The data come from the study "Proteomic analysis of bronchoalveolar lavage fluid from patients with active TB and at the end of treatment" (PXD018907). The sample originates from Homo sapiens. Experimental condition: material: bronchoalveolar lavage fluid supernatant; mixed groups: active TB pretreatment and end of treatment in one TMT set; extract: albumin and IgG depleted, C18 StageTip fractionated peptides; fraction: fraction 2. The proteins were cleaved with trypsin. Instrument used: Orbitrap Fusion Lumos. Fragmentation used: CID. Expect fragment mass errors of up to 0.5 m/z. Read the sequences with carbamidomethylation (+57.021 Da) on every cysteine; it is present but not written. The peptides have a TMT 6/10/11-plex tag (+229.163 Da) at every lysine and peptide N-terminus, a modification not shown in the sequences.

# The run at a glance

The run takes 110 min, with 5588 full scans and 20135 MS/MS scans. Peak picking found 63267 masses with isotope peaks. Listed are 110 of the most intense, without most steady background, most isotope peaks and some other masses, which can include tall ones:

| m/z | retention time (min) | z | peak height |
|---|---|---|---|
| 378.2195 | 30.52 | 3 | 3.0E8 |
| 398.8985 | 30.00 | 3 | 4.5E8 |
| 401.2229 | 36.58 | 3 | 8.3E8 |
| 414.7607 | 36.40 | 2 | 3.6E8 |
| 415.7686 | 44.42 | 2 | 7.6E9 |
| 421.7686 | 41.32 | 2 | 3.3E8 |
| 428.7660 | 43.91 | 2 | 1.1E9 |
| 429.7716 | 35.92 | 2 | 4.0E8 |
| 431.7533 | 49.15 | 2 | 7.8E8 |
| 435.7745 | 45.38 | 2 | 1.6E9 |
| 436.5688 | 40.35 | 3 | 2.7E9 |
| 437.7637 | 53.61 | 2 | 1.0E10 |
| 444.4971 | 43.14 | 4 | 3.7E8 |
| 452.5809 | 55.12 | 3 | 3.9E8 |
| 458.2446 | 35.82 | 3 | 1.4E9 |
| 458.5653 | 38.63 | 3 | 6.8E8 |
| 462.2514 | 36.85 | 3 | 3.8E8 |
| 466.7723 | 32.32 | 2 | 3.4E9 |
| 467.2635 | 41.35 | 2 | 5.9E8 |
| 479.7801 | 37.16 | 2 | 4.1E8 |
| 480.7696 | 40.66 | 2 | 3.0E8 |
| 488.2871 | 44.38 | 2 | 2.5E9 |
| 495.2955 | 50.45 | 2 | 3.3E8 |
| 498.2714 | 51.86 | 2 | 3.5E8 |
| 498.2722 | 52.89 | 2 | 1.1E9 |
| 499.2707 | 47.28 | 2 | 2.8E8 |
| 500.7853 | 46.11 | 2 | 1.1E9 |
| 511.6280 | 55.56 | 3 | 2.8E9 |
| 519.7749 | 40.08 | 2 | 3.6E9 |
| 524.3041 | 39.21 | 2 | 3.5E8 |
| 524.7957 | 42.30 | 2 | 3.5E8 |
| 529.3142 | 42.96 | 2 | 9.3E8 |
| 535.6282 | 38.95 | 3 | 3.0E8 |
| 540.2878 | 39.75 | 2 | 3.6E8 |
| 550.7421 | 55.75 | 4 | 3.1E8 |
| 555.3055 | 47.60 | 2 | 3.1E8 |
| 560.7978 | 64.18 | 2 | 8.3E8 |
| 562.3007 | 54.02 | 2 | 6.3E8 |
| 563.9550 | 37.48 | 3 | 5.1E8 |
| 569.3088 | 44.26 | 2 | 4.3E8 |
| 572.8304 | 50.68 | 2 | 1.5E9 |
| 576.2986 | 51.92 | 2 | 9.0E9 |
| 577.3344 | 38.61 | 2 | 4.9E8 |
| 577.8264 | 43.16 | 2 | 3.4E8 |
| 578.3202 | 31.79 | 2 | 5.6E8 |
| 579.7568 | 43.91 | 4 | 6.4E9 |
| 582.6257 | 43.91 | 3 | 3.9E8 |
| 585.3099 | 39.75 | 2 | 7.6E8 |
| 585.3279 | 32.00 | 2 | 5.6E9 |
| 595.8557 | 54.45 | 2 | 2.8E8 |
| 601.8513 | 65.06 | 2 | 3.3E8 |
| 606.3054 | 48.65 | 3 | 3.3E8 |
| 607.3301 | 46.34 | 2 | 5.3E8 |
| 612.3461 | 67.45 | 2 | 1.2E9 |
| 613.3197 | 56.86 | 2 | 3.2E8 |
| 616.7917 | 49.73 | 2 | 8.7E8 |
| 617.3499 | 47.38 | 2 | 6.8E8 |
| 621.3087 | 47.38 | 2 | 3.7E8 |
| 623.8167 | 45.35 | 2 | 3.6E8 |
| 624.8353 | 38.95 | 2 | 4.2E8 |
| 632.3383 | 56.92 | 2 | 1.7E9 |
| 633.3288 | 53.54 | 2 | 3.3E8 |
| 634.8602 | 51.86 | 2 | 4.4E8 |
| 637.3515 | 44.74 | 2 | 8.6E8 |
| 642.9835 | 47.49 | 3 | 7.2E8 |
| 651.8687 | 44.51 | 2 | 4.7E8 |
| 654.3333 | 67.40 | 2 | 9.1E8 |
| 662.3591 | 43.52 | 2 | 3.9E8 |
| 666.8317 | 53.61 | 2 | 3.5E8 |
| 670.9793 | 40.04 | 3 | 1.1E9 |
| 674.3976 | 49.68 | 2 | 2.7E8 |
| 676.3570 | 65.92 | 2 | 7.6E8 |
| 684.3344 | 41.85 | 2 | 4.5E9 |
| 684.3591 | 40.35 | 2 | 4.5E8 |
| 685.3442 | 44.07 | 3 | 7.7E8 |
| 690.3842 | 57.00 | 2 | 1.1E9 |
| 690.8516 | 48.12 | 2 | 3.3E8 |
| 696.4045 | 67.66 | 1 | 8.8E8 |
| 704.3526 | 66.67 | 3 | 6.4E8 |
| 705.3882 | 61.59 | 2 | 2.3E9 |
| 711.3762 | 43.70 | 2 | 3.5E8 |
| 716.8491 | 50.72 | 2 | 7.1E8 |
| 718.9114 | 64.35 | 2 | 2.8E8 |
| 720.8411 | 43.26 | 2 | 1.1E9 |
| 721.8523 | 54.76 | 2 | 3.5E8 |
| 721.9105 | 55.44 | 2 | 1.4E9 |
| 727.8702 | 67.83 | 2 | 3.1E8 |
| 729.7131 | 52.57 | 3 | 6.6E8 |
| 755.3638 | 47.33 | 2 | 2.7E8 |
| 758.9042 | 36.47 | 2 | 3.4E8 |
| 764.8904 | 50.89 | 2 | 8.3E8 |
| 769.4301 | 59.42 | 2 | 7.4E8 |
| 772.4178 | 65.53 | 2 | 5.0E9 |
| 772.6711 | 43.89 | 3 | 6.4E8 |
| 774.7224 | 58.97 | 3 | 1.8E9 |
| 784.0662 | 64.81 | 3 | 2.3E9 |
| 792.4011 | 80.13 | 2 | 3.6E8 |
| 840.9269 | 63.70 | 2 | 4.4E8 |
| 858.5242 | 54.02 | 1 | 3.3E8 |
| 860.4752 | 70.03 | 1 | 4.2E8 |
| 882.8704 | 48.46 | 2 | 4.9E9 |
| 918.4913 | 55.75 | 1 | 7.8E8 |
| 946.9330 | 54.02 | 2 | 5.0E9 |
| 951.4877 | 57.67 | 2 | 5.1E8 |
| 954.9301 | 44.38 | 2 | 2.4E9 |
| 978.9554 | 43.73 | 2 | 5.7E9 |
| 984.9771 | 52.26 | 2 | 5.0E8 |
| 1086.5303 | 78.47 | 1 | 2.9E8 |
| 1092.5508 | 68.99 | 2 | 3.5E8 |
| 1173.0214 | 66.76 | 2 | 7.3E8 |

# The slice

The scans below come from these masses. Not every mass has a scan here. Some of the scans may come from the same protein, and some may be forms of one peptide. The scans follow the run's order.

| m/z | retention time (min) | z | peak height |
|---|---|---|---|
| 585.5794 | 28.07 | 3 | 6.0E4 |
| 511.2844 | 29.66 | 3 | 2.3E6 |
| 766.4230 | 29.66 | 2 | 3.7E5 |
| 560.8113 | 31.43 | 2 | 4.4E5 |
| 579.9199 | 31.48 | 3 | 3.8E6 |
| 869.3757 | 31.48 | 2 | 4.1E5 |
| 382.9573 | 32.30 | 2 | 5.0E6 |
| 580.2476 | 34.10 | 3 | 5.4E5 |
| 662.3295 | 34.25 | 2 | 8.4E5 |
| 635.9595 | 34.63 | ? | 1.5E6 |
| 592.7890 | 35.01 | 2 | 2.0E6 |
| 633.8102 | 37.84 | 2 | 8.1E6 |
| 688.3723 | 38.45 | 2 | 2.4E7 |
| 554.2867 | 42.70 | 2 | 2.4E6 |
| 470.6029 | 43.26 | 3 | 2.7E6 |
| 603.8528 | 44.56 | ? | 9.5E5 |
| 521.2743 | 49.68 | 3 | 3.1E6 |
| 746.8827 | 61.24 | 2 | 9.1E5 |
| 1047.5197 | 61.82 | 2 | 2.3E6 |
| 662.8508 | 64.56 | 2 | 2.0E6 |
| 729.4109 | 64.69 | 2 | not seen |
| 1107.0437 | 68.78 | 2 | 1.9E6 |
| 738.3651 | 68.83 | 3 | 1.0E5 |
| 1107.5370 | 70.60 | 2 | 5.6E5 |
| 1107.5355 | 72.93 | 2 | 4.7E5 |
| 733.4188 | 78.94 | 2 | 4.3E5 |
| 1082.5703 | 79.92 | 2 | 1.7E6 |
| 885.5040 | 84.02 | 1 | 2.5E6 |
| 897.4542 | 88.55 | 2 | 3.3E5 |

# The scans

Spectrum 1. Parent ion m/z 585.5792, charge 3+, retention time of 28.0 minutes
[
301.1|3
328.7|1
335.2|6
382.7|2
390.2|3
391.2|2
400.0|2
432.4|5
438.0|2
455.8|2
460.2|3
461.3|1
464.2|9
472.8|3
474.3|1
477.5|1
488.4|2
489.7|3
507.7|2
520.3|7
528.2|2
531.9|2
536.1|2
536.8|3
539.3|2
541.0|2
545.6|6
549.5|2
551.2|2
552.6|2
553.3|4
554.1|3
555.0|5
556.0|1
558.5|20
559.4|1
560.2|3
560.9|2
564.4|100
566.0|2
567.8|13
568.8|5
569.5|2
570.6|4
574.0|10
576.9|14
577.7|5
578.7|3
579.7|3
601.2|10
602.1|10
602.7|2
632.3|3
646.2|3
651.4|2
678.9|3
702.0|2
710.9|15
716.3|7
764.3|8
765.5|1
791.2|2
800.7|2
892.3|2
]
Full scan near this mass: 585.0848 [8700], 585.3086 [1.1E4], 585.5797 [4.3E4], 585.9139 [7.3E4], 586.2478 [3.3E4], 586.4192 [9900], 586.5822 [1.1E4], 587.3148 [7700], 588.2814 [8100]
Ranking:
  CPN[+0.9840]NM[+15.9949]QYHECR	probable, 90%
  CPNN[+0.9840]M[+15.9949]QYHECR	outside chance, 5%
Too few site-determining ions to place the modification firmly.
From: Mucin-5AC (MUC5AC, P98088)
Fragment ions, taking the likeliest candidate:
335.2	y2
390.2	b1
464.2	y3
520.3	y7²⁺
601.2	y4
602.1	b3
646.2	b8²⁺
710.9	b9²⁺
716.3	b4
764.3	y5
765.5	y5 isotope

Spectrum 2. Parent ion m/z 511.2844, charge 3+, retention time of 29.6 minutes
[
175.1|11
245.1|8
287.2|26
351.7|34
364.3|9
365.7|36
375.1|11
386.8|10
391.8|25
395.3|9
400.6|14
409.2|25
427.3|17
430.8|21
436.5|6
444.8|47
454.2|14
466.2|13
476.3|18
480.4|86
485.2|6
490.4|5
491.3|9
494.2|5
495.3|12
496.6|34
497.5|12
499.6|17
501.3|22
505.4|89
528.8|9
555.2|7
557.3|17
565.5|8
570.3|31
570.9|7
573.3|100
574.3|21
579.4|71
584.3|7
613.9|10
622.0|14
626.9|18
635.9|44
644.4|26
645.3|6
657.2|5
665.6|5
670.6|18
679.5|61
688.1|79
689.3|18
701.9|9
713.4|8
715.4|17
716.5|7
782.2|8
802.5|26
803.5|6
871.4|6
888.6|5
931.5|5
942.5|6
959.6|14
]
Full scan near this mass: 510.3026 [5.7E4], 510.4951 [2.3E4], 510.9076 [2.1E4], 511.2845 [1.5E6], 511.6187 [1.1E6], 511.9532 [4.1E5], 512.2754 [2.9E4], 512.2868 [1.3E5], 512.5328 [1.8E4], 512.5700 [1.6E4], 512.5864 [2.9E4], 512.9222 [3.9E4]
Ranking:
  RSQESAAPTLSR	secure, 99%
From: Mucin-5AC (MUC5AC, P98088)
Fragment ions:
175.1	y1
245.1	y2-NH3
287.2	y5²⁺
365.7	b4²⁺
375.1	y3
409.2	b5²⁺
444.8	b6²⁺
466.2	y9²⁺
476.3	y4
480.4	b7²⁺
505.4	p-H2O³⁺
528.8	b8²⁺
555.2	y5-H2O
573.3	y5
574.3	y5 isotope
579.4	b9²⁺
584.3	b3-NH3
626.9	b10-H2O²⁺
635.9	b10²⁺
644.4	y6
645.3	y6 isotope
679.5	b11²⁺
713.4	b4-NH3
715.4	y7
716.5	y7 isotope
802.5	y8
803.5	y8 isotope
871.4	b6-NH3
888.6	b6
931.5	y9
942.5	b7-NH3
959.6	b7

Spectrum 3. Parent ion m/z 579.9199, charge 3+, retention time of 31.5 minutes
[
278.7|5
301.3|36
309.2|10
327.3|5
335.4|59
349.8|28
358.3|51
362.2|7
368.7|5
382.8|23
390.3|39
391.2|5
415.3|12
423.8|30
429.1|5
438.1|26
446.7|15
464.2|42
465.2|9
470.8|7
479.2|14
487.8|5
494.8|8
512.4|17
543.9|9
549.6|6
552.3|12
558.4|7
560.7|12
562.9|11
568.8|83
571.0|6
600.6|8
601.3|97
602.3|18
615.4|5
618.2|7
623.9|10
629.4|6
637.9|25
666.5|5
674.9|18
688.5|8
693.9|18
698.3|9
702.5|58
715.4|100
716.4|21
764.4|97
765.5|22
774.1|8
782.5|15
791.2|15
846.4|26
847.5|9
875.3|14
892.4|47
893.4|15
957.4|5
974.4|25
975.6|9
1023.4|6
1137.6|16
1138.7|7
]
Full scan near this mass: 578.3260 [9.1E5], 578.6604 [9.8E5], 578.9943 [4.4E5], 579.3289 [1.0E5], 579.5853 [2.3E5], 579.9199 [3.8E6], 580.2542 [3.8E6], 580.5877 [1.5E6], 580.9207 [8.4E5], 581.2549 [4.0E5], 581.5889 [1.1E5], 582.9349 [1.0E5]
Relative to scan 1, this peptide measures about 16.98 Da lighter. The peaks in common include scan 1's b1, y3 and y5. Shifted by that mass, divided by the ion's charge: that scan's b8²⁺ to 637.9, b9²⁺ to 702.5.
Ranking:
  CPNNMQYHECR	secure, 99%
From: Mucin-5AC (MUC5AC, P98088)
Fragment ions:
301.3	y4²⁺ or b3²⁺
358.3	b4²⁺
362.2	a1
382.8	y5²⁺
390.3	b1
391.2	b1 isotope
423.8	b5²⁺
446.7	y6²⁺
464.2	y3
465.2	y3 isotope
487.8	b6²⁺
512.4	y7²⁺
601.3	y4 or b3
637.9	b8²⁺
674.9	y10²⁺
698.3	b4-NH3
702.5	b9²⁺
715.4	b4
716.4	b4 isotope
764.4	y5
765.5	y5 isotope
782.5	b10²⁺
846.4	b5
847.5	b5 isotope
875.3	y6-NH3
892.4	y6
893.4	y6 isotope
957.4	b6-NH3
974.4	b6
975.6	b6 isotope
1023.4	y7
1137.6	b7 or y8

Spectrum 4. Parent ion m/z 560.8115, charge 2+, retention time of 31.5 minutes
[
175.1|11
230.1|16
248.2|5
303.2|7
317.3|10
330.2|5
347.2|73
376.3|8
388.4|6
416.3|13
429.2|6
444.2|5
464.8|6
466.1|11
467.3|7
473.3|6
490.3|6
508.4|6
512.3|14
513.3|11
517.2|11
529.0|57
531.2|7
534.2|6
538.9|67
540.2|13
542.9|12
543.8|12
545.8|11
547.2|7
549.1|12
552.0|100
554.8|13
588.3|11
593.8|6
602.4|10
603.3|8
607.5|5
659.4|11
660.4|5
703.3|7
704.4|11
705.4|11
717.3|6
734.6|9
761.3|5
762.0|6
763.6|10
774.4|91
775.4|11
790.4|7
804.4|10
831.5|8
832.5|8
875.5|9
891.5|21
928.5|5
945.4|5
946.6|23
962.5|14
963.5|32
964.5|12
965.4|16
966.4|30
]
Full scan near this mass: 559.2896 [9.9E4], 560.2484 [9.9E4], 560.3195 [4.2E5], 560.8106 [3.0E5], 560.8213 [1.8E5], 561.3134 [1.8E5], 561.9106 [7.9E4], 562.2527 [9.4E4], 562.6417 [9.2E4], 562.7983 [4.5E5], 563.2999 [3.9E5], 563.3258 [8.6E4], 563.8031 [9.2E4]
Ranking:
  STTSAPTAR	secure, 99%
From: Mucin-5AC (MUC5AC, P98088)
Fragment ions:
175.1	y1
317.3	b1
330.2	y3-NH3
347.2	y3
444.2	y4
552.0	p-H2O²⁺
588.3	b4-H2O
602.4	y6
659.4	b5-H2O
660.4	b5-H2O isotope
703.3	y7
774.4	b6
775.4	b6 isotope
804.4	y8
875.5	b7
928.5	b8-H2O
946.6	b8

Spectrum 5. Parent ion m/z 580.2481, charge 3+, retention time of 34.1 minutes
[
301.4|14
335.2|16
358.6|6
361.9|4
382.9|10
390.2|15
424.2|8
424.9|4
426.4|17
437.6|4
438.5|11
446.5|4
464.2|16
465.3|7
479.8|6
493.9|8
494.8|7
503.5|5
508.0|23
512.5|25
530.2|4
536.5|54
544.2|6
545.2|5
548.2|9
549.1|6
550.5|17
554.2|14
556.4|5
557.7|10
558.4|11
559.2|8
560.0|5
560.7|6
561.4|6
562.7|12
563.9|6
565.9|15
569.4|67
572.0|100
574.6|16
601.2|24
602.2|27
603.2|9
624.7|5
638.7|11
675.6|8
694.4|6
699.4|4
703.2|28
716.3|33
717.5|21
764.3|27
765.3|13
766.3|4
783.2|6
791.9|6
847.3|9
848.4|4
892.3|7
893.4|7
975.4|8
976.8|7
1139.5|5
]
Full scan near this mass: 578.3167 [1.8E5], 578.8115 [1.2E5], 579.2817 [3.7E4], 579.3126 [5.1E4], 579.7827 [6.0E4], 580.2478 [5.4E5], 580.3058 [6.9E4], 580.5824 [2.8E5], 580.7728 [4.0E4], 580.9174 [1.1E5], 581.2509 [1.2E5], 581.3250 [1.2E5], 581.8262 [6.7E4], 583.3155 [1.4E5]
Against scan 3, this peptide measures about 0.98 Da heavier. Recurring here: that scan's b1, b5²⁺, y3, y5, y5²⁺, y6 and y7²⁺.
Ranking:
  CPN[+0.9840]NMQYHECR	probable, 95%
From: Mucin-5AC (MUC5AC, P98088)
Fragment ions:
335.2	y2
382.9	y5²⁺
390.2	b1
424.2	b5²⁺
464.2	y3
465.3	y3 isotope
512.5	y7²⁺
569.4	y8²⁺
574.6	p-H2O³⁺
601.2	y4
602.2	b3
603.2	b3 isotope
638.7	b8²⁺
675.6	y10²⁺
699.4	b4-NH3
703.2	b9²⁺
716.3	b4
764.3	y5
765.3	y5 isotope
847.3	b5
848.4	b5 isotope
892.3	y6
975.4	b6

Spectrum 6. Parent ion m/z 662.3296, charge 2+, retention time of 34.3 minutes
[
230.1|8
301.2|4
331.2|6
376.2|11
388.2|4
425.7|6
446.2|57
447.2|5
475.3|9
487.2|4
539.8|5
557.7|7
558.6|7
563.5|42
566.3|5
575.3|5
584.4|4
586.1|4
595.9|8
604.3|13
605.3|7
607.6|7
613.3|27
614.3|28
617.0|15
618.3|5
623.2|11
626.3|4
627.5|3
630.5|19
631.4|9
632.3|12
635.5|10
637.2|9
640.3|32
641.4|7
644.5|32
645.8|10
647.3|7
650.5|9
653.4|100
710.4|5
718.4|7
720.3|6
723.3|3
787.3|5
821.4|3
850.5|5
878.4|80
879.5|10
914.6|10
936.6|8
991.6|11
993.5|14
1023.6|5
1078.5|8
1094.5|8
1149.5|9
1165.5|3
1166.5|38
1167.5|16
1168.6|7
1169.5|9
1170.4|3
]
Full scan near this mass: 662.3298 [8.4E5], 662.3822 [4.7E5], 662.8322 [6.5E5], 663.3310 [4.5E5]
Ranking:
  TDGTGGCISAR	secure, 99%
From: Mucin-5AC (MUC5AC, P98088)
Fragment ions:
331.2	b1
446.2	y4 or b2
475.3	a3
604.3	b4
605.3	b4 isotope
653.4	p-H2O²⁺
718.4	b6
720.3	y7
821.4	y8
850.5	a7
878.4	y9
879.5	y9 isotope
991.6	b8
993.5	y10
1078.5	b9
1149.5	b10

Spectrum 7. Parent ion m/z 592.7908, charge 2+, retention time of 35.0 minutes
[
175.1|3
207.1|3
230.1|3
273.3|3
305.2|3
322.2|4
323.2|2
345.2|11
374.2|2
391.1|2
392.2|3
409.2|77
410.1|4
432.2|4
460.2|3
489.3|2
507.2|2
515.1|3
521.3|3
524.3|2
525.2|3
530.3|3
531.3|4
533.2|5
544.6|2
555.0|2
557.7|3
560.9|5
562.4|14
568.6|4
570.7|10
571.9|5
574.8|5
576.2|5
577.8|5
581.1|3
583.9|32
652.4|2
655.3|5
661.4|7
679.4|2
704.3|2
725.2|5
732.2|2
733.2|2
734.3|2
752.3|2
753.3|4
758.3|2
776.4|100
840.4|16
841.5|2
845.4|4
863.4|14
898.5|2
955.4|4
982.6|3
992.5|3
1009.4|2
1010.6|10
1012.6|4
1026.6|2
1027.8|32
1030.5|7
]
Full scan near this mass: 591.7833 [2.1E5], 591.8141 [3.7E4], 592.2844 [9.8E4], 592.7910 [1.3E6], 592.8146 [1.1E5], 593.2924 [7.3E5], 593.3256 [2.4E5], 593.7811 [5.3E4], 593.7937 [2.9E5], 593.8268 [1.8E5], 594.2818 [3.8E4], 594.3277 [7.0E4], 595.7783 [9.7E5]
Ranking:
  DSTQDSFR	secure, 99%
From: Mucin-5AC (MUC5AC, P98088)
Fragment ions:
175.1	y1
305.2	y2-NH3
322.2	y2
345.2	b1
392.2	y3-NH3
409.2	y3
410.1	y3 isotope
432.2	b2
507.2	y4-NH3
524.3	y4
533.2	b3
583.9	p-H2O²⁺
652.4	y5
661.4	b4
753.3	y6
758.3	b5-H2O
776.4	b5
840.4	y7
841.5	y7 isotope
845.4	b6-H2O
863.4	b6
992.5	b7-H2O
1010.6	b7

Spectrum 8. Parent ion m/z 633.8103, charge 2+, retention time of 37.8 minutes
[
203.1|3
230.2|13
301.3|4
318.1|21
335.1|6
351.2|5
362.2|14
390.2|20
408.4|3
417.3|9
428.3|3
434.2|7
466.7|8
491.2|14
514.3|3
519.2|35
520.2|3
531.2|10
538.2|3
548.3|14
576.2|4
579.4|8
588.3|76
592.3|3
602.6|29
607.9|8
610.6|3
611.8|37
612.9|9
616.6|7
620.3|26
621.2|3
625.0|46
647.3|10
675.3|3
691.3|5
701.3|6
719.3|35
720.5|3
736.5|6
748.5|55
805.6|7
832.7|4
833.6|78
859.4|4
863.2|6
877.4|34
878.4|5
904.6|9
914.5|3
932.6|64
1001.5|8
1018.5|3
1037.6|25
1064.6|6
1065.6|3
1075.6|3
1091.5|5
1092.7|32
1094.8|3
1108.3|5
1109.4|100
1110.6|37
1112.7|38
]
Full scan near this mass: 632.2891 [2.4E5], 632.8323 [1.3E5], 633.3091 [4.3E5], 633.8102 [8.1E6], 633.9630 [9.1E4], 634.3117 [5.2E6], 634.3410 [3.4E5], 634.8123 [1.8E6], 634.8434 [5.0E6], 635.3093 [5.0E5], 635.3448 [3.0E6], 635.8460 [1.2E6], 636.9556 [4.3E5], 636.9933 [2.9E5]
Ranking:
  CETVNVCR	secure, 99%
From: Mucin-5AC (MUC5AC, P98088)
Fragment ions:
318.1	y2-NH3
335.1	y2
362.2	a1
390.2	b1
417.3	y3-NH3
434.2	y3
491.2	a2
519.2	b2
520.2	b2 isotope
531.2	y4-NH3
548.3	y4
592.3	a3
620.3	b3
621.2	b3 isotope
625.0	p-H2O²⁺
647.3	y5
701.3	b4-H2O
719.3	b4
720.5	b4 isotope
748.5	y6
833.6	b5
859.4	y7-H2O
877.4	y7
878.4	y7 isotope
914.5	b6-H2O
1064.6	a7

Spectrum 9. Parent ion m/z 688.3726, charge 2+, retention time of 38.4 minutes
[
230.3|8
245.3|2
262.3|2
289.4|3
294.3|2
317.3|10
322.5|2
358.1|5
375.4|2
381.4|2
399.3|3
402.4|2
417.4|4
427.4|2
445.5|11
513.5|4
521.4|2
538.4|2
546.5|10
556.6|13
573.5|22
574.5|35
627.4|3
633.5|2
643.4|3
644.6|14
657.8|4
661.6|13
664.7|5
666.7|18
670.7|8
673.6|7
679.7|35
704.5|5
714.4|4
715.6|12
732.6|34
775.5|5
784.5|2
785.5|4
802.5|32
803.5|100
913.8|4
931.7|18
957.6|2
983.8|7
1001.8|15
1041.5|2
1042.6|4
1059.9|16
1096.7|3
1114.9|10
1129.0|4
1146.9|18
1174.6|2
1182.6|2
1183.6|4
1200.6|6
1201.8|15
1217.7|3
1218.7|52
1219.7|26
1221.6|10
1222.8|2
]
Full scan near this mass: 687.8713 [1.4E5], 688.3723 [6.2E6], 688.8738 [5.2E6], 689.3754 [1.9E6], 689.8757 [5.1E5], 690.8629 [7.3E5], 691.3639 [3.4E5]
Compared with scan 2, this peptide measures about 156.10 Da lighter. Recurring here: that scan's y3, y5, y6, y7, y8 and y9. Moved by the same mass: that scan's b6 to 732.6 (b5 here), b7 to 803.5 (b6 here).
Ranking:
  SQESAAPTLSR	secure, 99%
From: Mucin-5AC (MUC5AC, P98088)
Fragment ions:
245.3	y2-NH3
262.3	y2
289.4	a1
317.3	b1
375.4	y3
417.4	a2
427.4	b2-H2O
445.5	b2
546.5	a3
556.6	b3-H2O or y5-NH3
573.5	y5
574.5	b3
633.5	a4
644.6	y6
661.6	b4
679.7	p-H2O²⁺
704.5	a5
715.6	y7
732.6	b5
802.5	y8
803.5	b6
913.8	y9-H2O
931.7	y9
983.8	b8-H2O
1001.8	b8
1059.9	y10
1096.7	b9-H2O
1114.9	b9
1201.8	b10

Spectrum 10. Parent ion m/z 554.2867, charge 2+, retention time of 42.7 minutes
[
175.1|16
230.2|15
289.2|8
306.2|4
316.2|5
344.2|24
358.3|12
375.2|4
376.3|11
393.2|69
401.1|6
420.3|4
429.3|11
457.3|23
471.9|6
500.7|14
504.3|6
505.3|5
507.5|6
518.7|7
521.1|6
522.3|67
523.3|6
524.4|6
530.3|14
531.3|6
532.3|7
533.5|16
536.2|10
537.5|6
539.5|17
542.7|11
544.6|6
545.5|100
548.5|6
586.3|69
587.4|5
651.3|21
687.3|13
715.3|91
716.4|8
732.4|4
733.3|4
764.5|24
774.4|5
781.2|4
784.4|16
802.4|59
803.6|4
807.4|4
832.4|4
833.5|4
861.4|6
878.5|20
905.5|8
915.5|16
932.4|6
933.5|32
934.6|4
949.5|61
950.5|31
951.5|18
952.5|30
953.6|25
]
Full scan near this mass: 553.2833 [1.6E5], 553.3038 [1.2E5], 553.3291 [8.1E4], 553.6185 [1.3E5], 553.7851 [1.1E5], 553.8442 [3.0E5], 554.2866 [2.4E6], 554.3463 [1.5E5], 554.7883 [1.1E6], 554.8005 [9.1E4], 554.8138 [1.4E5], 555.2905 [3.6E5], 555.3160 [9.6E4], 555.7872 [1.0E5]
Ranking:
  NIEESMR	secure, 99%
From: Kynureninase (KYNU, Q16719)
Fragment ions:
175.1	y1
289.2	y2-NH3
306.2	y2
316.2	a1
344.2	b1
375.2	y3-H2O
376.3	y3-NH3
393.2	y3
429.3	a2
457.3	b2
504.3	y4-H2O
522.3	y4
523.3	y4 isotope
545.5	p-H2O²⁺
586.3	b3
587.4	b3 isotope
651.3	y5
715.3	b4
716.4	b4 isotope
764.5	y6
784.4	b5-H2O
802.4	b5
803.6	b5 isotope
905.5	a6
915.5	b6-H2O
933.5	b6
934.6	b6 isotope

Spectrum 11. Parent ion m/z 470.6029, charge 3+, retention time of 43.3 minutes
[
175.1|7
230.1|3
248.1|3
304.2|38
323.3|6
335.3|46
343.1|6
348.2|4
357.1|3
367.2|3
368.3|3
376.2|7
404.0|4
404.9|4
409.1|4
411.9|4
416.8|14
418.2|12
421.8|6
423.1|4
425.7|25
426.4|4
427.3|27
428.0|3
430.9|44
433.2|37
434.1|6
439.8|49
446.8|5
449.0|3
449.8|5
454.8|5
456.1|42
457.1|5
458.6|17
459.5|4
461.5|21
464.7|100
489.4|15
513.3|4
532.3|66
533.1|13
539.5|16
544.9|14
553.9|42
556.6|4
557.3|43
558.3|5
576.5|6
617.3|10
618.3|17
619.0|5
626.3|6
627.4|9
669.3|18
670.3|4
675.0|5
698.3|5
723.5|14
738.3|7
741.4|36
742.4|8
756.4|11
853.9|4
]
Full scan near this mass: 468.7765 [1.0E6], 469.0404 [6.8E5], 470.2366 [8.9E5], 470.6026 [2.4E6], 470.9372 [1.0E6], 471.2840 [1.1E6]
Ranking:
  IITPSHVEER	secure, 99%
From: Kynureninase (KYNU, Q16719)
Fragment ions:
175.1	y1
304.2	y2
335.3	y5²⁺
343.1	b1
418.2	y7-H2O²⁺
427.3	y7²⁺
430.9	b6-H2O²⁺
433.2	y3
434.1	y3 isotope
439.8	b6²⁺
464.7	p-H2O³⁺
489.4	b7²⁺
532.3	y4
533.1	y4 isotope
544.9	b8-H2O²⁺
553.9	b8²⁺
557.3	b3
558.3	b3 isotope
618.3	b9²⁺
669.3	y5
670.3	y5 isotope
723.5	b5-H2O
741.4	b5
742.4	b5 isotope
756.4	y6

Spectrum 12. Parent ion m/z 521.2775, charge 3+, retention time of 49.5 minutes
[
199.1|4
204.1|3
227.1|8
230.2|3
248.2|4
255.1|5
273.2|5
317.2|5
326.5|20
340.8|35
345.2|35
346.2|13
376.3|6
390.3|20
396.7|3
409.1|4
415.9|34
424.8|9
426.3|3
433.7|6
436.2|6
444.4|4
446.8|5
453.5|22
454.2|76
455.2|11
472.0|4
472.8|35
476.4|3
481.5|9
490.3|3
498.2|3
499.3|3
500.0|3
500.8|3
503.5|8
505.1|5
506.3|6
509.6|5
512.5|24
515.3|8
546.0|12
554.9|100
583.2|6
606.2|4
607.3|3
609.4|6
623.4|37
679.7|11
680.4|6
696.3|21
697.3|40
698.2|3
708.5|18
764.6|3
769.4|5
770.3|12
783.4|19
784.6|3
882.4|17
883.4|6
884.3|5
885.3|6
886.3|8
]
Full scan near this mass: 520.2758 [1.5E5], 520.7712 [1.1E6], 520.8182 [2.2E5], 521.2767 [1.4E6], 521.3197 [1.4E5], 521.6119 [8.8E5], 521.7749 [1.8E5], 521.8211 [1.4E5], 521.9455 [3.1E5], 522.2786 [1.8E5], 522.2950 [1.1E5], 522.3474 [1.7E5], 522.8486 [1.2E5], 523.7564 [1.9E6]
Ranking:
  SHPEVSIEHLGQ	secure, 99%
From: Mucin-5AC (MUC5AC, P98088)
Fragment ions:
204.1	y2
340.8	b4²⁺
390.3	b5²⁺
415.9	y11³⁺ or b9³⁺
424.8	b6-H2O²⁺
426.3	a2
454.2	y4 or b2
472.8	b11³⁺
481.5	b7-H2O²⁺
490.3	b7²⁺
506.3	y9²⁺
546.0	b8-H2O²⁺ or y10-H2O²⁺
554.9	y10²⁺ or b8²⁺
623.4	y11²⁺ or b9²⁺
679.7	b10²⁺
680.4	b4
696.3	y6
708.5	b11²⁺
783.4	y7
784.6	y7 isotope
882.4	y8
883.4	y8 isotope

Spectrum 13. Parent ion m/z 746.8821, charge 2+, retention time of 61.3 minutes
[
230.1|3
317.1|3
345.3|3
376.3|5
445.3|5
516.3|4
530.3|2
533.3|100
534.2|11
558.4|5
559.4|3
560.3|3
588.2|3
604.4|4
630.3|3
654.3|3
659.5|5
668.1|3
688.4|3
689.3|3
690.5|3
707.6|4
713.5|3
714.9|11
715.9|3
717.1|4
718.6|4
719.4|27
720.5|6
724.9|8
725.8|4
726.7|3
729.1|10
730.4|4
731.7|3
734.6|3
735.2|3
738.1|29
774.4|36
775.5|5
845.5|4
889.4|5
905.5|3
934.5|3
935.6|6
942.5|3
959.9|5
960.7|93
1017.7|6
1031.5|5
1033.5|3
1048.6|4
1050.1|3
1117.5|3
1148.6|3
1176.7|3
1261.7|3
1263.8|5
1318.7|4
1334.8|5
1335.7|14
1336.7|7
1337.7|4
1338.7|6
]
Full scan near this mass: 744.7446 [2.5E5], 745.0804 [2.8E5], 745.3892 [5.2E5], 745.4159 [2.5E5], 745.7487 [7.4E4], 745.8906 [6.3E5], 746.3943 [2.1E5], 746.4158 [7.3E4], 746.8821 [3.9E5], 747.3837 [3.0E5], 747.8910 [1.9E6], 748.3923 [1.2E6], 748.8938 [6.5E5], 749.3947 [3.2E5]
Ranking:
  SQLTDADGPFGR	secure, 99%
From: Mucin-5AC (MUC5AC, P98088)
Fragment ions:
317.1	b1
445.3	b2
530.3	a3
533.3	y5
534.2	y5 isotope
558.4	b3
630.3	y6-H2O
659.5	b4
719.4	y7
720.5	y7 isotope
738.1	p-H2O²⁺
774.4	b5
775.5	b5 isotope
845.5	b6
935.6	y9
942.5	b7-H2O
960.7	b7
1017.7	b8
1031.5	y10-NH3
1048.6	y10
1176.7	y11
1261.7	b10
1318.7	b11

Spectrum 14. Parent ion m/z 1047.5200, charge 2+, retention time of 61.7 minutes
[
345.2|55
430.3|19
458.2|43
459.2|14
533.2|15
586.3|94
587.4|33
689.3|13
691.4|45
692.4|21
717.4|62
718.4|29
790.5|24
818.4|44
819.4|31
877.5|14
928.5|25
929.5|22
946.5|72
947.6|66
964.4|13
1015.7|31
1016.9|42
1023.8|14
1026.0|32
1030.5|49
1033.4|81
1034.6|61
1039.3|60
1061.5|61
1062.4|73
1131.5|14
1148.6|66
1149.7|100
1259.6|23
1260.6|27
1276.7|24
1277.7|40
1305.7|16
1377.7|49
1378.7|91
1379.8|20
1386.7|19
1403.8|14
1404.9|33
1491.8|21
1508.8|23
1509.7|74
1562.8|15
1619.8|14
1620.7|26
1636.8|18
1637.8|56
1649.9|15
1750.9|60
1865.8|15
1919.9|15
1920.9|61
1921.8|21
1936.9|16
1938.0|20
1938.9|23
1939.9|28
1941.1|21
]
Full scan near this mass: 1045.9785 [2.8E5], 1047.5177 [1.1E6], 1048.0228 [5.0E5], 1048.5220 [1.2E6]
Ranking:
  DIQMTQSPSSVSASVGDR	secure, 99%
From: Immunoglobulin kappa variable 1D-12 (IGKV1D-12, P01611) (or a close relative)
Fragment ions:
345.2	b1
430.3	a2
458.2	b2
459.2	b2 isotope
533.2	y5
586.3	b3
587.4	b3 isotope
689.3	a4 or y14²⁺
691.4	y7
692.4	y7 isotope
717.4	b4
718.4	b4 isotope
790.5	y8 or a5
818.4	b5
877.5	y9
928.5	b6-H2O
946.5	b6
964.4	y10
1033.4	b7
1034.6	b7 isotope
1061.5	y11
1131.5	y12-NH3
1148.6	y12
1259.6	y13-NH3
1276.7	y13
1377.7	y14
1386.7	b11-NH3
1403.8	b11
1508.8	y15
1619.8	y16-NH3
1636.8	y16
1919.9	b17

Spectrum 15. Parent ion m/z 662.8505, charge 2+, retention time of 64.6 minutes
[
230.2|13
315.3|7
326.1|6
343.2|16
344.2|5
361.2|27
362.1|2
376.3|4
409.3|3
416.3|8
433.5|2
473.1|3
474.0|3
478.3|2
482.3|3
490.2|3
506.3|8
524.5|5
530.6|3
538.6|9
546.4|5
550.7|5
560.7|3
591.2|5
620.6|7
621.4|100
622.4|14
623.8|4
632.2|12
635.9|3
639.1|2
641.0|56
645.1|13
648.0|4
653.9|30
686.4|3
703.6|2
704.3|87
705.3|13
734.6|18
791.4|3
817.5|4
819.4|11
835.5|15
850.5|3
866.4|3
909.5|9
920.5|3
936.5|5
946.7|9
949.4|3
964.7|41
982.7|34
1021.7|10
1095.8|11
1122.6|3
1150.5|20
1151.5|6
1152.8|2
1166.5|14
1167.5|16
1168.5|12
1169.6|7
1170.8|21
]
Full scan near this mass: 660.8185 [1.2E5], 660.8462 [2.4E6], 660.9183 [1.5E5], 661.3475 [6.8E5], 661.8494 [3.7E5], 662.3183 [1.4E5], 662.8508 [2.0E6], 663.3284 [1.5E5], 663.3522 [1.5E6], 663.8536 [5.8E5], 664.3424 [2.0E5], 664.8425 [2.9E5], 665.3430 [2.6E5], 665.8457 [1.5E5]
Ranking:
  LYDITEGER	secure, 99%
From: Thiamine pyrophosphokinase 1 (TPK1, Q9H3S4)
Fragment ions:
315.3	a1
343.2	b1
361.2	y3
362.1	y3 isotope
473.1	y4-NH3
478.3	a2
490.2	y4
506.3	b2
591.2	y5
621.4	b3
622.4	b3 isotope
653.9	p-H2O²⁺
686.4	y6-H2O
704.3	y6
705.3	y6 isotope
734.6	b4
817.5	b5-H2O
819.4	y7
835.5	b5
964.7	b6
982.7	y8
1021.7	b7
1122.6	a8
1150.5	b8
1151.5	b8 isotope

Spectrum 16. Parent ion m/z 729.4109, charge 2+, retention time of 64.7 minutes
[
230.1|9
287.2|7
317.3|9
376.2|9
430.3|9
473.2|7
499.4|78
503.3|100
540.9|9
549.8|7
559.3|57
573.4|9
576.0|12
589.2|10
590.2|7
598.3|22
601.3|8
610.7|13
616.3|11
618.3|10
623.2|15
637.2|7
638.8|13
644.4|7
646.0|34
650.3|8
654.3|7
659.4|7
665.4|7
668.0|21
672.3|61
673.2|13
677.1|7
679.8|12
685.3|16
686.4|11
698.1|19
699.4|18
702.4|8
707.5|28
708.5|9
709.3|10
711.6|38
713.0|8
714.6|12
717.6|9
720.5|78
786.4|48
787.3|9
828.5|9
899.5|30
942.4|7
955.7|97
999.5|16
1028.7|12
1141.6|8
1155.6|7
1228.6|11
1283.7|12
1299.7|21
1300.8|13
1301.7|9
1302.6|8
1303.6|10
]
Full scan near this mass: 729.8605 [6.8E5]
Ranking:
  SLELPADTVQR	secure, 99%
From: Kynureninase (KYNU, Q16719)
Fragment ions:
317.3	b1
430.3	b2
503.3	y4
559.3	b3
601.3	y5-NH3
618.3	y5
644.4	a4
654.3	b4-H2O
672.3	b4 or y6-NH3
720.5	p-H2O²⁺
786.4	y7
787.3	y7 isotope
899.5	y8
955.7	b7
1141.6	y10
1155.6	b9
1283.7	b10

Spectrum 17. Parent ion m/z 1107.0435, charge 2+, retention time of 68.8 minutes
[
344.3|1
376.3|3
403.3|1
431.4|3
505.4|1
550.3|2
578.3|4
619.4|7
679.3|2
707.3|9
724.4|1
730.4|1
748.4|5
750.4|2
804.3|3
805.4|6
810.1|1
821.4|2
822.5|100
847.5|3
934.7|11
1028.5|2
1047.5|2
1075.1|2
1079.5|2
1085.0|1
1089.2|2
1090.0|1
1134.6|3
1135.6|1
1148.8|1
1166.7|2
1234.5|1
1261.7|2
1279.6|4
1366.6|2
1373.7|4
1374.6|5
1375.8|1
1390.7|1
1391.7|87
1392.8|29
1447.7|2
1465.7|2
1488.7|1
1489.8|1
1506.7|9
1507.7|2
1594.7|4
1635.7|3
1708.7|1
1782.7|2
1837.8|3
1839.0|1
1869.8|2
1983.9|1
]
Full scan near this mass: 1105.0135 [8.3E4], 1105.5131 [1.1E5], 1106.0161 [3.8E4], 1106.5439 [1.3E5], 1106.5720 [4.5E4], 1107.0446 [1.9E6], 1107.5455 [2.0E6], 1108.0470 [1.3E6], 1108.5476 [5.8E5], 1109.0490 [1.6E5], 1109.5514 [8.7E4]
Ranking:
  NSFEDPCSLSVENEK	secure, 99%
From: Mucin-5AC (MUC5AC, P98088)
Fragment ions:
376.3	y1
431.4	b2
505.4	y2
550.3	a3
578.3	b3
619.4	y3
707.3	b4
748.4	y4
804.3	b5-H2O
805.4	b5-NH3
822.5	b5
847.5	y5
934.7	y6
1047.5	y7
1079.5	b7
1134.6	y8
1135.6	y8 isotope
1261.7	b9-H2O
1279.6	b9
1366.6	b10
1373.7	y10-H2O
1374.6	y10-NH3
1375.8	y10-NH3 isotope
1391.7	y10
1392.8	y10 isotope
1447.7	b11-H2O
1465.7	b11
1488.7	y11-H2O
1506.7	y11
1507.7	y11 isotope
1594.7	b12
1635.7	y12
1837.8	b14
1839.0	b14 isotope

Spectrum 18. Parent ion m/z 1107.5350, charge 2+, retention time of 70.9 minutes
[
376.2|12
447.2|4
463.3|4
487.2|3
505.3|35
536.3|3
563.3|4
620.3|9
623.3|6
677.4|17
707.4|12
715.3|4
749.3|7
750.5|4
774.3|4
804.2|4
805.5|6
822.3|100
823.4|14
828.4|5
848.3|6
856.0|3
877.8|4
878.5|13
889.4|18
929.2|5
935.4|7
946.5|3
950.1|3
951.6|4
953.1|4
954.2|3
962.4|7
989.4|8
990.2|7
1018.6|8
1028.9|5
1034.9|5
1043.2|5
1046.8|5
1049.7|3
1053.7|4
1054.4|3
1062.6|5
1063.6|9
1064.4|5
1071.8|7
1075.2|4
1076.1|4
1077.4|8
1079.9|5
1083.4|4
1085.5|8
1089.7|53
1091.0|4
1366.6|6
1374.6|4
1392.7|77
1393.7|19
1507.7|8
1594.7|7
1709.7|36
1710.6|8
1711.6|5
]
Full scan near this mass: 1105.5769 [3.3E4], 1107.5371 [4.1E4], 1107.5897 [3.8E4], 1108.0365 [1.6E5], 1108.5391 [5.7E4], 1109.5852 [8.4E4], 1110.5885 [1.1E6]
Against scan 17, the neutral mass is about 0.98 Da heavier. The peaks in common include that scan's b4, b5, b10, b12, y1 and y2.
Ranking:
  NSFEDPCSLSVEN[+0.9840]EK	secure, 99%
From: Mucin-5AC (MUC5AC, P98088)
Fragment ions:
376.2	y1
505.3	y2
620.3	y3
707.4	b4
749.3	y4
822.3	b5
823.4	b5 isotope
848.3	y5
935.4	y6
1366.6	b10
1374.6	y10-H2O
1392.7	y10
1393.7	y10 isotope
1507.7	y11
1594.7	b12
1709.7	b13
1710.6	b13 isotope

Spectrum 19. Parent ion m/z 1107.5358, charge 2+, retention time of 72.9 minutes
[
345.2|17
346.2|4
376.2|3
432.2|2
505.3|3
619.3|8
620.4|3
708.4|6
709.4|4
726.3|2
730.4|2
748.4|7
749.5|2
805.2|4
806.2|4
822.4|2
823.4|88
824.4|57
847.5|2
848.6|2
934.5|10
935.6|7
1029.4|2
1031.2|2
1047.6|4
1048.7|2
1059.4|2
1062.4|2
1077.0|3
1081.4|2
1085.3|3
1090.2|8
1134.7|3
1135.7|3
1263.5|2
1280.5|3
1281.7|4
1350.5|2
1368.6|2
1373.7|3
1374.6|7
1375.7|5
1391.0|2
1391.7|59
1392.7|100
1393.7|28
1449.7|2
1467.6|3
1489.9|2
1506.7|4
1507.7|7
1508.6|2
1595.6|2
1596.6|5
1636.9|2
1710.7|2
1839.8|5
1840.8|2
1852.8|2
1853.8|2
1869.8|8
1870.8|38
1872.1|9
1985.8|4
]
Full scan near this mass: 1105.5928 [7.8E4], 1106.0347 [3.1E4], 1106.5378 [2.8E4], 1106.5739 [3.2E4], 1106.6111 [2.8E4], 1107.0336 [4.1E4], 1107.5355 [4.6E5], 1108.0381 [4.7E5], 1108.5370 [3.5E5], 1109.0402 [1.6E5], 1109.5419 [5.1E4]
Relative to scan 17, the neutral mass is about 0.98 Da heavier. Shared peaks include scan 17's y3, y4, y5, y6, y7, y8, y10 and y11.
Ranking:
  N[+0.9840]SFEDPCSLSVENEK	secure, 99%
From: Mucin-5AC (MUC5AC, P98088)
Fragment ions:
345.2	b1
376.2	y1
432.2	b2
505.3	y2
619.3	y3
620.4	y3 isotope
708.4	b4
730.4	y4-H2O
748.4	y4
749.5	y4 isotope
805.2	b5-H2O
823.4	b5
824.4	b5 isotope
847.5	y5
934.5	y6
1047.6	y7
1048.7	y7 isotope
1062.4	b7-H2O
1134.7	y8
1280.5	b9
1373.7	y10-H2O
1374.6	y10-NH3
1375.7	y10-NH3 isotope
1391.7	y10
1449.7	b11-NH3
1506.7	y11
1595.6	b12
1852.8	y14-NH3
1853.8	y14-NH3 isotope
1869.8	y14

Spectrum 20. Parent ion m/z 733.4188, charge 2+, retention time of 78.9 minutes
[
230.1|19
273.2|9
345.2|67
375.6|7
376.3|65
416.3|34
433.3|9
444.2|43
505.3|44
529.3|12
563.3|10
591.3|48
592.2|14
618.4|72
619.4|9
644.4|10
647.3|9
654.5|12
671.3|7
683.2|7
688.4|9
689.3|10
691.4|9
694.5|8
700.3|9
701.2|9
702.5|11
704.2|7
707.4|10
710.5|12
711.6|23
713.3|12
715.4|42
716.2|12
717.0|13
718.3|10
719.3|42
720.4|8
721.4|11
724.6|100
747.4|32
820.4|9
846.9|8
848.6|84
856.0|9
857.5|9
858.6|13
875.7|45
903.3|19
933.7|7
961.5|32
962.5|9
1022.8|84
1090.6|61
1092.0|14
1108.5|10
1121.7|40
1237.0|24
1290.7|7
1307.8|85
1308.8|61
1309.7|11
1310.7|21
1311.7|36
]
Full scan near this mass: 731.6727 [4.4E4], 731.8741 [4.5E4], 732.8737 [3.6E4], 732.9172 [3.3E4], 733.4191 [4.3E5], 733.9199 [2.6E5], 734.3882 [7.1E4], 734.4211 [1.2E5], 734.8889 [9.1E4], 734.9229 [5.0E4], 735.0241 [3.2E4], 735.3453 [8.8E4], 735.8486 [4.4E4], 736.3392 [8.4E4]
Ranking:
  DVFQELEK	secure, 99%
From: Kynureninase (KYNU, Q16719)
Fragment ions:
345.2	b1
376.3	y1
416.3	a2
444.2	b2
505.3	y2
563.3	a3
591.3	b3
592.2	b3 isotope
618.4	y3
619.4	y3 isotope
691.4	a4
701.2	b4-H2O
702.5	b4-NH3
719.3	b4
720.4	b4 isotope
724.6	p-H2O²⁺
747.4	y4
848.6	b5
857.5	y5-H2O
875.7	y5
933.7	a6
961.5	b6
962.5	b6 isotope
1022.8	y6
1090.6	b7
1121.7	y7

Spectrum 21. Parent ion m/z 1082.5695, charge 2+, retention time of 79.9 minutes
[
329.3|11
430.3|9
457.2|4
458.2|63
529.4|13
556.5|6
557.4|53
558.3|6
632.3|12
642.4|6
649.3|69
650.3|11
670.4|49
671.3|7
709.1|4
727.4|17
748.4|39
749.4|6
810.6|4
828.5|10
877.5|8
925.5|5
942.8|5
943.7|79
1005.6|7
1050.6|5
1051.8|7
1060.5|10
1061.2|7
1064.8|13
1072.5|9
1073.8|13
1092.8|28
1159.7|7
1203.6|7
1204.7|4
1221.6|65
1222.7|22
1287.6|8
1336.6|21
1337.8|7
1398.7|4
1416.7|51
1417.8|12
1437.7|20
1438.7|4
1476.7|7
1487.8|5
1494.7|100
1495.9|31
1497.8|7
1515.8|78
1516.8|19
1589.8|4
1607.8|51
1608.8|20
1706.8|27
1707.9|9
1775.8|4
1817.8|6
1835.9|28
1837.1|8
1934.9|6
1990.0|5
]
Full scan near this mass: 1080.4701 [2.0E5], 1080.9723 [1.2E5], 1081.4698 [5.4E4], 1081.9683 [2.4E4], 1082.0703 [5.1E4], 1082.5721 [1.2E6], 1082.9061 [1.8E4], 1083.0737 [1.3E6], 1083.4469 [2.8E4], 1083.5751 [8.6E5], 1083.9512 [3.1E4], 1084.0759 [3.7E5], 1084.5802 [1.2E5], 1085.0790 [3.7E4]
Ranking:
  VEVIGTDESQEVPYTIR	secure, 99%
From: Mucin-5AC (MUC5AC, P98088)
Fragment ions:
329.3	b1
430.3	a2
458.2	b2
529.4	a3
557.4	b3
558.3	b3 isotope
632.3	y5-NH3
642.4	a4
649.3	y5
650.3	y5 isotope
670.4	b4
671.3	b4 isotope
727.4	b5
748.4	y6
749.4	y6 isotope
810.6	b6-H2O
828.5	b6
877.5	y7
925.5	b7-H2O
943.7	b7
1005.6	y8
1072.5	b8
1073.8	p-H2O²⁺
1159.7	b9
1203.6	y10-H2O
1221.6	y10
1222.7	y10 isotope
1287.6	b10
1336.6	y11
1337.8	y11 isotope
1398.7	b11-H2O
1416.7	b11
1417.8	b11 isotope
1437.7	y12
1438.7	y12 isotope
1476.7	y13-H2O
1487.8	a12
1494.7	y13
1495.9	y13 isotope
1497.8	b12-H2O
1515.8	b12
1516.8	b12 isotope
1589.8	y14-H2O
1607.8	y14
1608.8	y14 isotope
1706.8	y15
1707.9	y15 isotope
1775.8	b14
1817.8	y16-H2O
1835.9	y16
1990.0	b16

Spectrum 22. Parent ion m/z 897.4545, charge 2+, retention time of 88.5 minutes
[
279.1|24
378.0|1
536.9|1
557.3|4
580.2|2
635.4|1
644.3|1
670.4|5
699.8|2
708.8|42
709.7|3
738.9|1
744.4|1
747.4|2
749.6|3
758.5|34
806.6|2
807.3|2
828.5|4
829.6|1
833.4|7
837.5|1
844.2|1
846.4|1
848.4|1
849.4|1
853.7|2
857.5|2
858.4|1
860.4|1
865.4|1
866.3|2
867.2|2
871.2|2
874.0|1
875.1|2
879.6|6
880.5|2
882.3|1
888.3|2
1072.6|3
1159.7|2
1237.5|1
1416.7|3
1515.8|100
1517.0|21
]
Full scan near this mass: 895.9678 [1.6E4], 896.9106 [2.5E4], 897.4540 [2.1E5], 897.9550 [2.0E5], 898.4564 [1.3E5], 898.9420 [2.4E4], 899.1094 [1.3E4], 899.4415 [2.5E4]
Compared with scan 21, this peptide measures about 370.23 Da lighter. Shared peaks include that scan's b3, b4, b6, b8, b11 and b12. Shifted by that mass: that scan's y5 to 279.1 (y2 here).
Ranking:
  VEVIGTDESQEVPY	secure, 99%
From: Mucin-5AC (MUC5AC, P98088)
Fragment ions:
279.1	y2
557.3	b3
670.4	b4
828.5	b6
829.6	b6 isotope
833.4	y7-H2O
1072.6	b8
1416.7	b11
1515.8	b12
1517.0	b12 isotope

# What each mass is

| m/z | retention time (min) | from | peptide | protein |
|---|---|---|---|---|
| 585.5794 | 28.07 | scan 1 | CPN[+0.9840]NM[+15.9949]QYHECR (site uncertain) | MUC5AC |
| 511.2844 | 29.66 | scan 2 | RSQESAAPTLSR | MUC5AC |
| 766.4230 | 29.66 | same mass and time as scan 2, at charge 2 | RSQESAAPTLSR | MUC5AC |
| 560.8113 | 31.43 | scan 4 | STTSAPTAR | MUC5AC |
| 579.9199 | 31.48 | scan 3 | CPNNMQYHECR | MUC5AC |
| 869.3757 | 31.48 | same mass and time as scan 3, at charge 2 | CPNNMQYHECR | MUC5AC |
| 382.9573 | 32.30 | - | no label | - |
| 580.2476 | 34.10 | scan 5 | CPN[+0.9840]NMQYHECR | MUC5AC |
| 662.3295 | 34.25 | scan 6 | TDGTGGCISAR | MUC5AC |
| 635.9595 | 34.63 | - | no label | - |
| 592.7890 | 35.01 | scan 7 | DSTQDSFR | MUC5AC |
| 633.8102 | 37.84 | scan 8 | CETVNVCR | MUC5AC |
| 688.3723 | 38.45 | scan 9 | SQESAAPTLSR | MUC5AC |
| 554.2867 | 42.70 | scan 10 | NIEESMR | KYNU |
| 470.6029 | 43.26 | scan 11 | IITPSHVEER | KYNU |
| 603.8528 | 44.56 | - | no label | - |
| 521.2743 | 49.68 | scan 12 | SHPEVSIEHLGQ | MUC5AC |
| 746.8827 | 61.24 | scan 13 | SQLTDADGPFGR | MUC5AC |
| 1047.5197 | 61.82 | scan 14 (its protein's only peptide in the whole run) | DIQMTQSPSSVSASVGDR | IGKV1D-12 (or a close relative) (rests on one peptide) |
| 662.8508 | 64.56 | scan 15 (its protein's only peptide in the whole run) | LYDITEGER | TPK1 (rests on one peptide) |
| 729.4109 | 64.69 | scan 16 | SLELPADTVQR | KYNU |
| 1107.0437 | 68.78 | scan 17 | NSFEDPCSLSVENEK | MUC5AC |
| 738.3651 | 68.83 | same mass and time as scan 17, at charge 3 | NSFEDPCSLSVENEK | MUC5AC |
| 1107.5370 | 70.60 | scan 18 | NSFEDPCSLSVEN[+0.9840]EK | MUC5AC |
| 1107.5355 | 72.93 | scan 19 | N[+0.9840]SFEDPCSLSVENEK | MUC5AC |
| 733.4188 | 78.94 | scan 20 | DVFQELEK | KYNU |
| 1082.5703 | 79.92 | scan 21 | VEVIGTDESQEVPYTIR | MUC5AC |
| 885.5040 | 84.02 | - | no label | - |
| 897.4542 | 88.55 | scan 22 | VEVIGTDESQEVPY | MUC5AC |

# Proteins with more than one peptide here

- Scans 1, 2, 3, 4, 5, 6, 7, 8, 9, 12, 13, 17, 18, 19, 21 and 22: 12 peptides of Mucin-5AC (MUC5AC, P98088). These scans cover residues 124-135, 338-348, 611-625, 632-643, 938-945, 980-996, 1294-1304, 1671-1678, 1796-1807 and 2275-2283 of its 5654 residues.
- Scans 10, 11, 16 and 20: 4 peptides of Kynureninase (KYNU, Q16719). These scans cover residues 5-15, 182-188, 390-399 and 413-420 of its 465 residues.